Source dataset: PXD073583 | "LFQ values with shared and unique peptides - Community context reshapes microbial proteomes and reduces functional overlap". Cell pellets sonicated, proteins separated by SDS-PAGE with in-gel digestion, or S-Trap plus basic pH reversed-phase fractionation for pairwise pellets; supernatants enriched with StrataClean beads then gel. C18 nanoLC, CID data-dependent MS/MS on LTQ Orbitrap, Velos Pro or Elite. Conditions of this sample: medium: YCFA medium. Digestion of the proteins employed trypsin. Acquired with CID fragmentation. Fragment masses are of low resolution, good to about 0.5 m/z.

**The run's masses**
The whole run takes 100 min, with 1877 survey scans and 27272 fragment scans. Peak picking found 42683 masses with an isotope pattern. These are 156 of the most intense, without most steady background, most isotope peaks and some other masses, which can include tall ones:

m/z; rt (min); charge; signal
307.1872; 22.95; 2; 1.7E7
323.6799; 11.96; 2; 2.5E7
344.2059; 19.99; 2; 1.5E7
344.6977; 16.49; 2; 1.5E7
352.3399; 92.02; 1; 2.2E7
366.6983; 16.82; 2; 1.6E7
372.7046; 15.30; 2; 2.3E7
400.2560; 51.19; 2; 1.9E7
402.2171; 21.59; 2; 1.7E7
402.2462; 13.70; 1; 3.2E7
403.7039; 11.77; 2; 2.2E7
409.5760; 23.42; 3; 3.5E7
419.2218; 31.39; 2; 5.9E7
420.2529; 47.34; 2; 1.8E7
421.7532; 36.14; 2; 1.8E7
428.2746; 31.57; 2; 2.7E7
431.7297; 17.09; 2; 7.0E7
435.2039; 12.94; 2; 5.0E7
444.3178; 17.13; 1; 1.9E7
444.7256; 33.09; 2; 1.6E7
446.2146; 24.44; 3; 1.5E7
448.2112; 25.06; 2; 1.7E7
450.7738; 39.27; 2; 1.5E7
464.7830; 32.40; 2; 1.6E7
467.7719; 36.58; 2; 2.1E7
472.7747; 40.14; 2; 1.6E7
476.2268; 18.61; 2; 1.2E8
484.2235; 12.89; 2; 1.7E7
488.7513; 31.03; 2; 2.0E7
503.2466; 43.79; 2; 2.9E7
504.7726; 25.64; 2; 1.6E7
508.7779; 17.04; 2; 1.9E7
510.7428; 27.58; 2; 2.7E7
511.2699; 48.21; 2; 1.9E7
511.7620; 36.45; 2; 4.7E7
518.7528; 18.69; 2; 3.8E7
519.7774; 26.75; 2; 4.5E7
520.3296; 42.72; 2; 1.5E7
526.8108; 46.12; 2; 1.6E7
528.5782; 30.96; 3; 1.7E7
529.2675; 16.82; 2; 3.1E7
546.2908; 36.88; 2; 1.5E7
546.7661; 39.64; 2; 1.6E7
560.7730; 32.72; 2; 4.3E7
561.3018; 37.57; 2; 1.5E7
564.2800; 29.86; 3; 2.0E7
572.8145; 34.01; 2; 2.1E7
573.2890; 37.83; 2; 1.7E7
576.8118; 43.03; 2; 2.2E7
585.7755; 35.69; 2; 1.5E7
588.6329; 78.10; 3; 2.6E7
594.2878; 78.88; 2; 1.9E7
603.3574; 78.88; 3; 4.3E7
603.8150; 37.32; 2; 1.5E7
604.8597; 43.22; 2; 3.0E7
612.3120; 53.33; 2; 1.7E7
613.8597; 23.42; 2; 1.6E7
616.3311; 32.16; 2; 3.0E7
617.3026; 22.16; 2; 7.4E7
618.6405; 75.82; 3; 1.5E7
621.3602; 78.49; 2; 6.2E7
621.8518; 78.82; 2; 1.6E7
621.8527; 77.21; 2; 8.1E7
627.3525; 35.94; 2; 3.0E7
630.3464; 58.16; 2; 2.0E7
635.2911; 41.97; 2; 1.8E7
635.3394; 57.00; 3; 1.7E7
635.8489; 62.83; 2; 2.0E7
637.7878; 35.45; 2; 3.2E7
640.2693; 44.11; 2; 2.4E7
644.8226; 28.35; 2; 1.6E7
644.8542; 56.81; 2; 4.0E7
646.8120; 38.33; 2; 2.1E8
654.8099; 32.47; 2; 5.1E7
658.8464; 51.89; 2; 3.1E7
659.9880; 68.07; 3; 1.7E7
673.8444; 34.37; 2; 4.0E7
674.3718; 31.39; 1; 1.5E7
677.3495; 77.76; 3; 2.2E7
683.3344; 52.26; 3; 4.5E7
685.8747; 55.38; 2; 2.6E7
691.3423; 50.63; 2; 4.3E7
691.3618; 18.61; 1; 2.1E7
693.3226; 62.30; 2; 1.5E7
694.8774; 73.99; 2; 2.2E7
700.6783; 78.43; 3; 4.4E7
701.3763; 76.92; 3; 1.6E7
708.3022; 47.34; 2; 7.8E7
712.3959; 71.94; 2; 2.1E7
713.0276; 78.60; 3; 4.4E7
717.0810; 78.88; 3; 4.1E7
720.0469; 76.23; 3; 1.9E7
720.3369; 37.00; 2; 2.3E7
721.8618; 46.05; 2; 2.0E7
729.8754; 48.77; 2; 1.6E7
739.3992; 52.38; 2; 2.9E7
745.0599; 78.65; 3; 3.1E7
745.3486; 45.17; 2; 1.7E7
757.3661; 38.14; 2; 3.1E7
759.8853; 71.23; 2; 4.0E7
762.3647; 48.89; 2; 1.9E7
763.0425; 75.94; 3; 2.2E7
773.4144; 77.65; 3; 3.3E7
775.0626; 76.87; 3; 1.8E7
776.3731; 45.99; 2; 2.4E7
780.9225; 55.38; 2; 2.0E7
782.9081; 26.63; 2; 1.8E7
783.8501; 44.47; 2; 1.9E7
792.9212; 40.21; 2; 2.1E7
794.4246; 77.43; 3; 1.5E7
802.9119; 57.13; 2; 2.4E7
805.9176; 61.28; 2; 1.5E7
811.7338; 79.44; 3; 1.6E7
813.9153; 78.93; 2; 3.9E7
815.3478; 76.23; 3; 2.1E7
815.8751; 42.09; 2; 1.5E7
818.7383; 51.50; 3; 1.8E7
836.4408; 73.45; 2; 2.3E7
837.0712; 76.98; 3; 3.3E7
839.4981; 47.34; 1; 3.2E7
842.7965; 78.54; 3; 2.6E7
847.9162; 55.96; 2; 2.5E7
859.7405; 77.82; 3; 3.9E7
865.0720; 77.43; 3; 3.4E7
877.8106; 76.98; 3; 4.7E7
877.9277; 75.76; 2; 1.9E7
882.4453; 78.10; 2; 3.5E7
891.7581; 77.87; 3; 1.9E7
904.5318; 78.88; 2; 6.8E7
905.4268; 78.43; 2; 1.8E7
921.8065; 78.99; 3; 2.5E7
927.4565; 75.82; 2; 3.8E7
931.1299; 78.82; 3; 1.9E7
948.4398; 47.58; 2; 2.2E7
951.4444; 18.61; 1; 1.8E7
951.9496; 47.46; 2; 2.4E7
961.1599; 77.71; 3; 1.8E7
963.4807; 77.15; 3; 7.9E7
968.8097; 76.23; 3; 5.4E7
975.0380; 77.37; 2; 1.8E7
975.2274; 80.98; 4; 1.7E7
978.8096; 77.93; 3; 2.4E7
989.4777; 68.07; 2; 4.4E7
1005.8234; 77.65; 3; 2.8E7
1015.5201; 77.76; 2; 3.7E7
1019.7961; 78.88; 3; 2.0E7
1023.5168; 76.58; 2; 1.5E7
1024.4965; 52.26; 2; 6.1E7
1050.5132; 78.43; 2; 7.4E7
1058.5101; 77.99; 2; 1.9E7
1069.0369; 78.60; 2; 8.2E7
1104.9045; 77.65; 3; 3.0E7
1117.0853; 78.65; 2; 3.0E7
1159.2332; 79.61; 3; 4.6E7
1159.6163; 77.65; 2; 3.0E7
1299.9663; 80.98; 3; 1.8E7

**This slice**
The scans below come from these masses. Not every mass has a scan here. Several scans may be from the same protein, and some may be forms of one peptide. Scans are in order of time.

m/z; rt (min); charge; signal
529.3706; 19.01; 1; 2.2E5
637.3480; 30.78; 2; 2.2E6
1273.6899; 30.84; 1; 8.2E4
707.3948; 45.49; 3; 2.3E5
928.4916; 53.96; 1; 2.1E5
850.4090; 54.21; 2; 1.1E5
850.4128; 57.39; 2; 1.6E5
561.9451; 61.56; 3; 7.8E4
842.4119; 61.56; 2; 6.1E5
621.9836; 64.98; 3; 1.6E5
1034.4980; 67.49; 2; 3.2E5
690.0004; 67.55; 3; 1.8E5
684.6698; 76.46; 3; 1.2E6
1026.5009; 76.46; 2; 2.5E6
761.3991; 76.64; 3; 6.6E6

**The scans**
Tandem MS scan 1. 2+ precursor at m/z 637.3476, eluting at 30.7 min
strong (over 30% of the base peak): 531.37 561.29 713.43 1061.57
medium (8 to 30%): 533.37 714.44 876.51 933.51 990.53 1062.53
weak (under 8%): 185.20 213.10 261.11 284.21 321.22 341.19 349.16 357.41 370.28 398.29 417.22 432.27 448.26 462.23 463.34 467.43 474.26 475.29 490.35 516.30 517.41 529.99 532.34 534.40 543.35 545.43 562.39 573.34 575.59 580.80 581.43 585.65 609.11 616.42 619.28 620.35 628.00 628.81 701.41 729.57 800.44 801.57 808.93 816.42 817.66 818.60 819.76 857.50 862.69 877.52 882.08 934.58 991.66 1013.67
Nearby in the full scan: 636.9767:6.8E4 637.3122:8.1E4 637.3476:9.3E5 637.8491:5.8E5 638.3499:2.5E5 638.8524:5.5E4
Assignment: IVAGGYPAAGGVGGK (99%)
Protein: Glutamate-1-semialdehyde 2,1-aminomutase (SAMN02745229_03353, A0A1M6CLG4, Butyrivibrio fibrisolvens)
Peaks accounted for: [(261.11, "y3"), (474.26, "y6"), (545.43, "y7"), (616.42, "y8"), (713.43, "y9"), (876.51, "y10"), (933.51, "y11"), (990.53, "y12"), (1061.57, "y13"), (531.37, "y13++"), (580.80, "y14++"), (213.10, "b2"), (284.21, "b3"), (398.29, "b5"), (561.29, "b6"), (729.57, "b8"), (800.44, "b9"), (857.50, "b10"), (1013.67, "b12"), (533.37, "a6"), (475.29, "y6 iso1"), (562.39, "b6 iso1"), (714.44, "y9 iso1"), (801.57, "b9 iso1"), (877.52, "y10 iso1"), (934.58, "y11 iso1"), (991.66, "y12 iso1"), (1062.53, "y13 iso1")]

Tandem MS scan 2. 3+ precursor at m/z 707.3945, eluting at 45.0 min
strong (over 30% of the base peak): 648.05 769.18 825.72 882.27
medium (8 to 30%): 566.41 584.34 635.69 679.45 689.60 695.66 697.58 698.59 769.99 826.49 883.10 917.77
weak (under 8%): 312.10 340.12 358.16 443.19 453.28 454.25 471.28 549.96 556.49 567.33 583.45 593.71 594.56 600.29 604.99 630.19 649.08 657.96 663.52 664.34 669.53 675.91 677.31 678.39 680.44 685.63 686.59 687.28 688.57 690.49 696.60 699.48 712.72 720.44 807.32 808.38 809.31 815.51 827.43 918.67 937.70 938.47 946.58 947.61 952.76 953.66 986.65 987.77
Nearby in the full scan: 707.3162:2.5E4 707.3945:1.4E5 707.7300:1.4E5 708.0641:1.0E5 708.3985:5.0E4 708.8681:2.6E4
Assignment: GGTAAILIEPVGPESGTRPVAK (90%)
Protein: Glutamate-1-semialdehyde 2,1-aminomutase (SAMN02745229_03353, A0A1M6CLG4, Butyrivibrio fibrisolvens)
Peaks accounted for: [(815.51, "y8"), (549.96, "y11++"), (648.05, "y13++"), (769.18, "y15++"), (825.72, "y16++"), (882.27, "y17++"), (917.77, "y18++"), (635.69, "y19+++"), (358.16, "b5"), (471.28, "b6"), (584.34, "b7"), (697.58, "b8"), (566.41, "b7-H2O"), (679.45, "b8-H2O"), (567.33, "b7-H2O iso1"), (680.44, "b8-H2O iso1")]

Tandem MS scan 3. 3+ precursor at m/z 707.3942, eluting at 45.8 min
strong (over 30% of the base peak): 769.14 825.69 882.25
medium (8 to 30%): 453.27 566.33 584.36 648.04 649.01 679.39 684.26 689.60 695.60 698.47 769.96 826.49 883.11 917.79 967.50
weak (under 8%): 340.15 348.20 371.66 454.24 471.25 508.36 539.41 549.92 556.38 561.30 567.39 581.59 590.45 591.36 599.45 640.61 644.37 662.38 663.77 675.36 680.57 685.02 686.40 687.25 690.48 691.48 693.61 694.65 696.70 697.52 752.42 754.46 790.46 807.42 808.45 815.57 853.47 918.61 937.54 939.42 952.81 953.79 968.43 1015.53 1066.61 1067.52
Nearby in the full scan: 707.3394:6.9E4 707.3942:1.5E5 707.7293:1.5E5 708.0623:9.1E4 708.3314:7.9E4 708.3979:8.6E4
Same precursor as scan 2. Shared peaks include scan 2's b8, y8, y11++, y13++, y15++, y16++, y17++ and y18++.
Assignment: GGTAAILIEPVGPESGTRPVAK (99%)
Protein: Glutamate-1-semialdehyde 2,1-aminomutase (SAMN02745229_03353, A0A1M6CLG4, Butyrivibrio fibrisolvens)
Peaks accounted for: [(815.57, "y8"), (549.92, "y11++"), (599.45, "y12++"), (648.04, "y13++"), (769.14, "y15++"), (825.69, "y16++"), (882.25, "y17++"), (917.79, "y18++"), (471.25, "b6"), (584.36, "b7"), (697.52, "b8"), (453.27, "b6-H2O"), (566.33, "b7-H2O"), (679.39, "b8-H2O"), (454.24, "b6-H2O iso1"), (567.39, "b7-H2O iso1"), (680.57, "b8-H2O iso1")]

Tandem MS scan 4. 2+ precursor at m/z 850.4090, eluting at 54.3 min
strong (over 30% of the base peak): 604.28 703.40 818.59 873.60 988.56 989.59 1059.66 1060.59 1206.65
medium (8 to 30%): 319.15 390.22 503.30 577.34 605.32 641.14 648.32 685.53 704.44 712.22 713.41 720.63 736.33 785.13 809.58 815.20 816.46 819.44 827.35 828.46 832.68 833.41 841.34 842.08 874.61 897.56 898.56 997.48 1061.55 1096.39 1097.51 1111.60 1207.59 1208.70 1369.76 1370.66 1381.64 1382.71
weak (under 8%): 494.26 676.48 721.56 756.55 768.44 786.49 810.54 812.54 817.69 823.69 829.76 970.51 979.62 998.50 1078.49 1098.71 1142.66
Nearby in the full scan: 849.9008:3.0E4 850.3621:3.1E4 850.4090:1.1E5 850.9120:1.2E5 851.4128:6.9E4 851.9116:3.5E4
Assignment: MGAAYM(+15.99)AN(+0.98)GLVTLAGSR (99%)
Protein: Glutamate-1-semialdehyde 2,1-aminomutase (SAMN02745229_03353, A0A1M6CLG4, Butyrivibrio fibrisolvens)
Peaks accounted for: [(319.15, "y3"), (390.22, "y4"), (503.30, "y5"), (604.28, "y6"), (703.40, "y7"), (816.46, "y8"), (873.60, "y9"), (988.56, "y10"), (1059.66, "y11"), (1206.65, "y12"), (1369.76, "y13"), (756.55, "y15++"), (785.13, "y16++"), (494.26, "b5"), (641.14, "b6"), (712.22, "b7"), (827.35, "b8"), (997.48, "b10"), (1096.39, "b11"), (1381.64, "b14"), (970.51, "y10-H2O"), (676.48, "y13-H2O++"), (1078.49, "b11-H2O"), (685.53, "y13++ or y7-H2O"), (841.34, "prec-H2O++"), (605.32, "y6 iso1"), (704.44, "y7 iso1"), (713.41, "b7 iso1"), (828.46, "b8 iso1"), (874.61, "y9 iso1"), (989.59, "y10 iso1"), (998.50, "b10 iso1"), (1060.59, "y11 iso1"), (1097.51, "b11 iso1"), (1207.59, "y12 iso1"), (1370.66, "y13 iso1")]

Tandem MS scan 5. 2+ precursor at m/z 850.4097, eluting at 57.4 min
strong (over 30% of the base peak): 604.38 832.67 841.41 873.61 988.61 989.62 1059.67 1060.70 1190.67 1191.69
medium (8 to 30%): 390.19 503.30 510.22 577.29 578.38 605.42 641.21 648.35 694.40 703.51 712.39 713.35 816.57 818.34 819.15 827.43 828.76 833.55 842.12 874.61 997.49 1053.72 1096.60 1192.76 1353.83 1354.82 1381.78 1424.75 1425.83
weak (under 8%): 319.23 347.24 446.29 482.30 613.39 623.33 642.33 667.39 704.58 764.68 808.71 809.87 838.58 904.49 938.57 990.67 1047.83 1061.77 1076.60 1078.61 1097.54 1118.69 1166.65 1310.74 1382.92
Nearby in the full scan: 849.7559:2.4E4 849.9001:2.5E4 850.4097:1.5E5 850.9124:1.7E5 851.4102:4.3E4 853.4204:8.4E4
The same precursor as scan 4, but 3 min later. A modification may sit on another residue here, which would move the fragments between the two sites. Shared peaks include scan 4's y4, y5, y6, y7, y8, y9, y10 and y11.
Assignment: M(+15.99)GAAYMAN(+0.98)GLVTLAGSR (99%)
Protein: Glutamate-1-semialdehyde 2,1-aminomutase (SAMN02745229_03353, A0A1M6CLG4, Butyrivibrio fibrisolvens)
Peaks accounted for: [(390.19, "y4"), (503.30, "y5"), (604.38, "y6"), (703.51, "y7"), (816.57, "y8"), (873.61, "y9"), (988.61, "y10"), (1059.67, "y11"), (1190.67, "y12"), (1353.83, "y13"), (1424.75, "y14"), (347.24, "b4"), (510.22, "b5"), (641.21, "b6"), (712.39, "b7"), (827.43, "b8"), (997.49, "b10"), (1096.60, "b11"), (1310.74, "b13"), (1381.78, "b14"), (623.33, "b6-H2O"), (694.40, "b7-H2O"), (1078.61, "b11-H2O"), (482.30, "a5"), (613.39, "a6"), (841.41, "prec-H2O++"), (605.42, "y6 iso1"), (642.33, "b6 iso1"), (704.58, "y7 iso1"), (713.35, "b7 iso1"), (874.61, "y9 iso1"), (989.62, "y10 iso1"), (1060.70, "y11 iso1"), (1097.54, "b11 iso1"), (1191.69, "y12 iso1"), (1354.82, "y13 iso1"), (1382.92, "b14 iso1"), (1425.83, "y14 iso1")]

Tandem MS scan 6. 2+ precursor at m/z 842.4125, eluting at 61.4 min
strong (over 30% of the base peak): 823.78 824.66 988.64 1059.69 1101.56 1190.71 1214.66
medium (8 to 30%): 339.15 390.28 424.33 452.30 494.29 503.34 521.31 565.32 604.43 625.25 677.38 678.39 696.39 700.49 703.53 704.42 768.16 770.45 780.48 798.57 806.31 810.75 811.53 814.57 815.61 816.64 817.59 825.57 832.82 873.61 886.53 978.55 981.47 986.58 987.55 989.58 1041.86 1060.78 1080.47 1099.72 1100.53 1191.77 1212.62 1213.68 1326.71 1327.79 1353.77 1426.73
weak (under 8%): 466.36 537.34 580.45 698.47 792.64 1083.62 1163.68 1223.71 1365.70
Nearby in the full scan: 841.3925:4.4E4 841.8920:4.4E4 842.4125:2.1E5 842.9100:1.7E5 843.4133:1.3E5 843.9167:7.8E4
Against scan 4, this peptide measures about 15.99 Da lighter. Shared peaks include scan 4's y4, y5, y6, y7, y8, y9, y10 and y11. Shifted by that mass: scan 4's b6 to 625.25, b7 to 696.39, b8 to 811.53, b10 to 981.47, b11 to 1080.47.
Assignment: MGAAYMAN(+0.98)GLVTLAGSR (99%)
Protein: Glutamate-1-semialdehyde 2,1-aminomutase (SAMN02745229_03353, A0A1M6CLG4, Butyrivibrio fibrisolvens)
Peaks accounted for: [(390.28, "y4"), (503.34, "y5"), (604.43, "y6"), (703.53, "y7"), (816.64, "y8"), (873.61, "y9"), (988.64, "y10"), (1059.69, "y11"), (1190.71, "y12"), (1353.77, "y13"), (677.38, "y13++"), (494.29, "b5"), (625.25, "b6"), (696.39, "b7"), (811.53, "b8"), (981.47, "b10"), (1080.47, "b11"), (1365.70, "b14"), (798.57, "y8-H2O"), (678.39, "b7-H2O"), (1163.68, "b12-H2O"), (466.36, "a5"), (704.42, "y7 iso1"), (817.59, "y8 iso1"), (989.58, "y10 iso1"), (1060.78, "y11 iso1"), (1191.77, "y12 iso1")]

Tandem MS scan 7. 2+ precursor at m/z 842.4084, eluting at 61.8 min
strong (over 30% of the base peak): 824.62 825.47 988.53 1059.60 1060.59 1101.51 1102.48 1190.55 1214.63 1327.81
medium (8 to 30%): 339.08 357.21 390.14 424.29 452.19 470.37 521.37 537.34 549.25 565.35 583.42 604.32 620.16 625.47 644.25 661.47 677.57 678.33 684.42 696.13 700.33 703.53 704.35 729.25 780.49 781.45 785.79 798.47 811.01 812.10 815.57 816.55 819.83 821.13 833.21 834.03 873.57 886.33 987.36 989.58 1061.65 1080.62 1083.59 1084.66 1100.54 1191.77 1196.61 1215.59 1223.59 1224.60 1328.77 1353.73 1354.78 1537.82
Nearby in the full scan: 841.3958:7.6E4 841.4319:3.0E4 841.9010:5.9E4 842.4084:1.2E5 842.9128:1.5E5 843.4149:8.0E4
Same precursor as scan 6 and at about the same time. Shared peaks include scan 6's y7, y8, y9, y10, y11, y12, y13 and y13++.
Assignment: MGAAYMAN(+0.98)GLVTLAGSR (90%); EQVIINTWYGGEM(+15.99)K (5%)
Another sequence also explains some of the peaks.
Protein: Glutamate-1-semialdehyde 2,1-aminomutase (SAMN02745229_03353, A0A1M6CLG4, Butyrivibrio fibrisolvens)
Peaks accounted for (top candidate): [(390.14, "y4"), (604.32, "y6"), (703.53, "y7"), (816.55, "y8"), (873.57, "y9"), (988.53, "y10"), (1059.60, "y11"), (1190.55, "y12"), (1353.73, "y13"), (677.57, "y13++"), (625.47, "b6"), (696.13, "b7"), (1080.62, "b11"), (798.47, "y8-H2O"), (833.21, "prec-H2O++"), (704.35, "y7 iso1"), (989.58, "y10 iso1"), (1060.59, "y11 iso1"), (1354.78, "y13 iso1")]

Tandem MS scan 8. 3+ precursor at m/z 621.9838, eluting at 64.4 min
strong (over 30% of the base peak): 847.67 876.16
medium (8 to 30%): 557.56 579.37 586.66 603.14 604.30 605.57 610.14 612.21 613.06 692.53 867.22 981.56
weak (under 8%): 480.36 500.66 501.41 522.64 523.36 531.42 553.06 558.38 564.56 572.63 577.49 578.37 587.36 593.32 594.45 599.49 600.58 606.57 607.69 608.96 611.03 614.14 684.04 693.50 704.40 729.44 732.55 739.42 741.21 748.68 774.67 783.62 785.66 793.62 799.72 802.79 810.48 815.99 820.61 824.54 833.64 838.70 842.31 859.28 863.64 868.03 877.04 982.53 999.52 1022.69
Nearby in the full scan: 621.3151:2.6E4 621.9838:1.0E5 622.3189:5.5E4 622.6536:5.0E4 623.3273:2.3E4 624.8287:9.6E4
Assignment: IGGAYHGWSDQLVYGLK (99%)
Protein: Glutamate-1-semialdehyde 2,1-aminomutase (SAMN02745229_03353, A0A1M6CLG4, Butyrivibrio fibrisolvens)
Peaks accounted for: [(480.36, "y4"), (579.37, "y5"), (692.53, "y6"), (820.61, "y7"), (1022.69, "y9"), (847.67, "y15++"), (876.16, "y16++"), (599.49, "b6"), (586.66, "b11++"), (867.22, "y16-H2O++"), (693.50, "y6 iso1")]

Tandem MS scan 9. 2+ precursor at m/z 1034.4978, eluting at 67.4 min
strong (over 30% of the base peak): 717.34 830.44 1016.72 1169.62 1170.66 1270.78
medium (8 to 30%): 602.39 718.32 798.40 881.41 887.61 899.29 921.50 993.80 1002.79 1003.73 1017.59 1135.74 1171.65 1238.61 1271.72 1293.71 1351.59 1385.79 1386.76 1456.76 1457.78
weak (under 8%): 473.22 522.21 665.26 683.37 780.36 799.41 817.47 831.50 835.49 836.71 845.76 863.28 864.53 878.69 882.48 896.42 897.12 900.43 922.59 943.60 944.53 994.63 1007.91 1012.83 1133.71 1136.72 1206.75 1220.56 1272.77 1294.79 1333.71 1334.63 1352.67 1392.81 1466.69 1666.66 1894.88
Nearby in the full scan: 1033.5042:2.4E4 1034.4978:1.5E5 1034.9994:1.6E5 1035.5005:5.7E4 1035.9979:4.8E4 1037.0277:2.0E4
Assignment: LYTSM(+15.99)ADTPEIIDEALNR (99%)
Protein: Glutamate-1-semialdehyde 2,1-aminomutase (SAMN02745229_03353, A0A1M6CLG4, Butyrivibrio fibrisolvens)
Peaks accounted for: [(473.22, "y4"), (602.39, "y5"), (717.34, "y6"), (830.44, "y7"), (943.60, "y8"), (1169.62, "y10"), (1270.78, "y11"), (1385.79, "y12"), (1456.76, "y13"), (896.42, "y16++"), (683.37, "b6"), (798.40, "b7"), (899.29, "b8"), (1238.61, "b11"), (1351.59, "b12"), (1466.69, "b13"), (1666.66, "b15"), (887.61, "y16-H2O++"), (665.26, "b6-H2O"), (780.36, "b7-H2O"), (881.41, "b8-H2O"), (1220.56, "b11-H2O"), (1333.71, "b12-H2O"), (718.32, "y6 iso1"), (799.41, "b7 iso1"), (831.50, "y7 iso1"), (882.48, "b8-H2O iso1"), (900.43, "b8 iso1"), (944.53, "y8 iso1"), (1170.66, "y10 iso1"), (1271.72, "y11 iso1"), (1334.63, "b12-H2O iso1"), (1352.67, "b12 iso1"), (1386.76, "y12 iso1"), (1457.78, "y13 iso1")]

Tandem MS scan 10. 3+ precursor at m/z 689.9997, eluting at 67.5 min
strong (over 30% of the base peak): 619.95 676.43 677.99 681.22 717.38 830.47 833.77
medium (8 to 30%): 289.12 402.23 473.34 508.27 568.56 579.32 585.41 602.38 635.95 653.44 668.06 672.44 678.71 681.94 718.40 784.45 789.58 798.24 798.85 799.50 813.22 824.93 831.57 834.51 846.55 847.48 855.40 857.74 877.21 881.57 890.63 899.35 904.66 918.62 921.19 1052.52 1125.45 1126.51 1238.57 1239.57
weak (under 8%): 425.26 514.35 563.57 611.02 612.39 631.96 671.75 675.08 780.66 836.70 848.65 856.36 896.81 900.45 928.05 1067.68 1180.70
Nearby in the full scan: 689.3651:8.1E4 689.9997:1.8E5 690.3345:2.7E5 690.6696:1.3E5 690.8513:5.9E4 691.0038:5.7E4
Same neutral mass as scan 9, in a different charge state and at about the same time. The peaks in common include that scan's b8, b11, y4, y5, y6 and y7.
Assignment: LYTSM(+15.99)ADTPEIIDEALNR (99%)
Protein: Glutamate-1-semialdehyde 2,1-aminomutase (SAMN02745229_03353, A0A1M6CLG4, Butyrivibrio fibrisolvens)
Peaks accounted for: [(289.12, "y2"), (402.23, "y3"), (473.34, "y4"), (602.38, "y5"), (717.38, "y6"), (830.47, "y7"), (585.41, "y10++"), (635.95, "y11++"), (612.39, "b5"), (899.35, "b8"), (1125.45, "b10"), (1238.57, "b11"), (619.95, "b11++"), (676.43, "b12++"), (798.85, "b14++"), (833.77, "b15++"), (890.63, "b16++"), (611.02, "b11-H2O++"), (789.58, "b14-H2O++"), (824.93, "b15-H2O++"), (881.57, "b16-H2O++"), (718.40, "y6 iso1"), (831.57, "y7 iso1"), (900.45, "b8 iso1"), (1126.51, "b10 iso1"), (1239.57, "b11 iso1")]

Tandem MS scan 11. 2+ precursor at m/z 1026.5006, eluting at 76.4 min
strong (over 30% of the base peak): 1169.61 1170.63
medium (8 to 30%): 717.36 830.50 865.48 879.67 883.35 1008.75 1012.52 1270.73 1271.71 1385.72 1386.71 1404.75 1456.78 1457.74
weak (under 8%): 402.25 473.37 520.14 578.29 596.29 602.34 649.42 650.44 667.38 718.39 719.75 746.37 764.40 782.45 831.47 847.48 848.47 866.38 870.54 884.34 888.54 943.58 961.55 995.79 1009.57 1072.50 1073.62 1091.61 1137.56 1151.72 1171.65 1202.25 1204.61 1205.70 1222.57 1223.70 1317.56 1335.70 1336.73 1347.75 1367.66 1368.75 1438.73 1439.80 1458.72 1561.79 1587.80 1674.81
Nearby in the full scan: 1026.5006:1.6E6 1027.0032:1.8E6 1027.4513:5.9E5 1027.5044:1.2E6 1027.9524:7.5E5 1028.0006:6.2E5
Against scan 10, this peptide measures about 15.99 Da lighter. Recurring here: that scan's y3, y4, y5, y6 and y7. Shifted by that mass: that scan's b5 to 596.29, b8 to 883.35, b11 to 1222.57.
Assignment: LYTSMADTPEIIDEALNR (99%)
Protein: Glutamate-1-semialdehyde 2,1-aminomutase (SAMN02745229_03353, A0A1M6CLG4, Butyrivibrio fibrisolvens)
Peaks accounted for: [(402.25, "y3"), (473.37, "y4"), (602.34, "y5"), (717.36, "y6"), (830.50, "y7"), (943.58, "y8"), (1072.50, "y9"), (1169.61, "y10"), (1270.73, "y11"), (1385.72, "y12"), (1456.78, "y13"), (1587.80, "y14"), (1674.81, "y15"), (888.54, "y16++"), (596.29, "b5"), (667.38, "b6"), (782.45, "b7"), (883.35, "b8"), (1222.57, "b11"), (1335.70, "b12"), (1151.72, "y10-H2O"), (1367.66, "y12-H2O"), (1438.73, "y13-H2O"), (879.67, "y16-H2O++"), (578.29, "b5-H2O"), (649.42, "b6-H2O"), (764.40, "b7-H2O"), (865.48, "b8-H2O"), (1091.61, "b10-H2O"), (1204.61, "b11-H2O"), (1561.79, "b14-H2O"), (650.44, "b6-H2O iso1"), (718.39, "y6 iso1"), (831.47, "y7 iso1"), (884.34, "b8 iso1"), (1170.63, "y10 iso1"), (1223.70, "b11 iso1"), (1271.71, "y11 iso1"), (1336.73, "b12 iso1"), (1386.71, "y12 iso1"), (1457.74, "y13 iso1")]

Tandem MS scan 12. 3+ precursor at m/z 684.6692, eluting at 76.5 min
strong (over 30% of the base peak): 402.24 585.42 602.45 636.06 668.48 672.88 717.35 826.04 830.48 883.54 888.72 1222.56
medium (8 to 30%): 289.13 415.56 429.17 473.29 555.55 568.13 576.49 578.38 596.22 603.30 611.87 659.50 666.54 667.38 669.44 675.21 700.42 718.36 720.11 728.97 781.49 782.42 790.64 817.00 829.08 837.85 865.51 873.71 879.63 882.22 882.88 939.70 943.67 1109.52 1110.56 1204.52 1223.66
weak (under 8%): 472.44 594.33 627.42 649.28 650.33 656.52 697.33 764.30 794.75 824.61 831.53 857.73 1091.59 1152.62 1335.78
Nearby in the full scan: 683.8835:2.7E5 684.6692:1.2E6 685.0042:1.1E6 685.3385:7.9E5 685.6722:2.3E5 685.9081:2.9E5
Same neutral mass as scan 11, in a different charge state and at about the same time. Shared peaks include scan 11's b12, y3, y4, y5, y6, y7, y8 and y16++.
Assignment: LYTSMADTPEIIDEALNR (99%)
Protein: Glutamate-1-semialdehyde 2,1-aminomutase (SAMN02745229_03353, A0A1M6CLG4, Butyrivibrio fibrisolvens)
Peaks accounted for: [(289.13, "y2"), (402.24, "y3"), (473.29, "y4"), (602.45, "y5"), (717.35, "y6"), (830.48, "y7"), (943.67, "y8"), (472.44, "y8++"), (585.42, "y10++"), (636.06, "y11++"), (728.97, "y13++"), (794.75, "y14++"), (837.85, "y15++"), (888.72, "y16++"), (596.22, "b5"), (667.38, "b6"), (782.42, "b7"), (883.54, "b8"), (1109.52, "b10"), (555.55, "b10++"), (1222.56, "b11"), (611.87, "b11++"), (1335.78, "b12"), (668.48, "b12++"), (790.64, "b14++"), (826.04, "b15++"), (882.88, "b16++"), (939.70, "b17++"), (700.42, "y6-NH3"), (1152.62, "y10-NH3"), (576.49, "y10-H2O++"), (720.11, "y13-H2O++"), (829.08, "y15-H2O++"), (879.63, "y16-H2O++"), (578.38, "b5-H2O"), (649.28, "b6-H2O"), (650.33, "b6-NH3"), (764.30, "b7-H2O"), (865.51, "b8-H2O"), (1091.59, "b10-H2O"), (659.50, "b12-H2O++"), (781.49, "b14-H2O++"), (817.00, "b15-H2O++"), (603.30, "y5 iso1"), (718.36, "y6 iso1"), (831.53, "y7 iso1"), (1110.56, "b10 iso1"), (1223.66, "b11 iso1")]

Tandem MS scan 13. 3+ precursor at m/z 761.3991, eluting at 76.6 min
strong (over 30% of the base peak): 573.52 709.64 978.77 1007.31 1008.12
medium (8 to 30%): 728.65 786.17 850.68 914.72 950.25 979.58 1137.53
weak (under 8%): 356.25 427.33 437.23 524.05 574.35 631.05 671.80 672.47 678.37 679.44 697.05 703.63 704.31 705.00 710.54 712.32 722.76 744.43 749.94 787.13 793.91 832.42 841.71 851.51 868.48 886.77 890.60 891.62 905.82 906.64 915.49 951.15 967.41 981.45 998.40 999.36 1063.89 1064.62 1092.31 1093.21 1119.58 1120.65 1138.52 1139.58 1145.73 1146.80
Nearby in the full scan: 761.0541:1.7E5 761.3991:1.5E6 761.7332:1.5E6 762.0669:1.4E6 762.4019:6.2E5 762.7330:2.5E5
Assignment: VGIGGAQEYFDVRPDLTIFGK (99%)
Protein: Glutamate-1-semialdehyde 2,1-aminomutase (SAMN02745229_03353, A0A1M6CLG4, Butyrivibrio fibrisolvens)
Peaks accounted for: [(678.37, "y6"), (890.60, "y8"), (524.05, "y9++"), (573.52, "y10++"), (631.05, "y11++"), (704.31, "y12++"), (786.17, "y13++"), (914.72, "y15++"), (950.25, "y16++"), (978.77, "y17++"), (1007.31, "y18++"), (671.80, "y18+++"), (1063.89, "y19++"), (709.64, "y19+++"), (1092.31, "y20++"), (728.65, "y20+++"), (1137.53, "b11"), (850.68, "y14++ or b16-H2O++"), (891.62, "y8 iso1"), (1138.52, "b11 iso1")]

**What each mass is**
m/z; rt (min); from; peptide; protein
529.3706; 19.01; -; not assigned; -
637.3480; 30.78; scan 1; IVAGGYPAAGGVGGK; Glutamate-1-semialdehyde 2,1-aminomutase (A0A1M6CLG4)
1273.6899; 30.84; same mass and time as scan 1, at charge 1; IVAGGYPAAGGVGGK; Glutamate-1-semialdehyde 2,1-aminomutase (A0A1M6CLG4)
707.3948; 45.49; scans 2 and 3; GGTAAILIEPVGPESGTRPVAK; Glutamate-1-semialdehyde 2,1-aminomutase (A0A1M6CLG4)
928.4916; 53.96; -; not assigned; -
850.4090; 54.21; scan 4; MGAAYM(+15.99)AN(+0.98)GLVTLAGSR; Glutamate-1-semialdehyde 2,1-aminomutase (A0A1M6CLG4)
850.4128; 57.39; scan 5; M(+15.99)GAAYMAN(+0.98)GLVTLAGSR; Glutamate-1-semialdehyde 2,1-aminomutase (A0A1M6CLG4)
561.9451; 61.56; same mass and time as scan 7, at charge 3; MGAAYMAN(+0.98)GLVTLAGSR; Glutamate-1-semialdehyde 2,1-aminomutase (A0A1M6CLG4)
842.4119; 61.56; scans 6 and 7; MGAAYMAN(+0.98)GLVTLAGSR; Glutamate-1-semialdehyde 2,1-aminomutase (A0A1M6CLG4)
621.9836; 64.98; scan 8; IGGAYHGWSDQLVYGLK; Glutamate-1-semialdehyde 2,1-aminomutase (A0A1M6CLG4)
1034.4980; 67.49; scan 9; LYTSM(+15.99)ADTPEIIDEALNR; Glutamate-1-semialdehyde 2,1-aminomutase (A0A1M6CLG4)
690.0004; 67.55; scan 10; LYTSM(+15.99)ADTPEIIDEALNR; Glutamate-1-semialdehyde 2,1-aminomutase (A0A1M6CLG4)
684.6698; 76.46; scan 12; LYTSMADTPEIIDEALNR; Glutamate-1-semialdehyde 2,1-aminomutase (A0A1M6CLG4)
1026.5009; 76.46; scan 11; LYTSMADTPEIIDEALNR; Glutamate-1-semialdehyde 2,1-aminomutase (A0A1M6CLG4)
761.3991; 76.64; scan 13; VGIGGAQEYFDVRPDLTIFGK; Glutamate-1-semialdehyde 2,1-aminomutase (A0A1M6CLG4)

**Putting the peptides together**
- Scans 1, 2, 3, 4, 5, 6, 7, 8, 9, 10, 11, 12 and 13: 6 peptides of Glutamate-1-semialdehyde 2,1-aminomutase (SAMN02745229_03353, A0A1M6CLG4, Butyrivibrio fibrisolvens). These scans cover residues 182-198, 241-262, 290-325 and 447-481 of its 497 residues.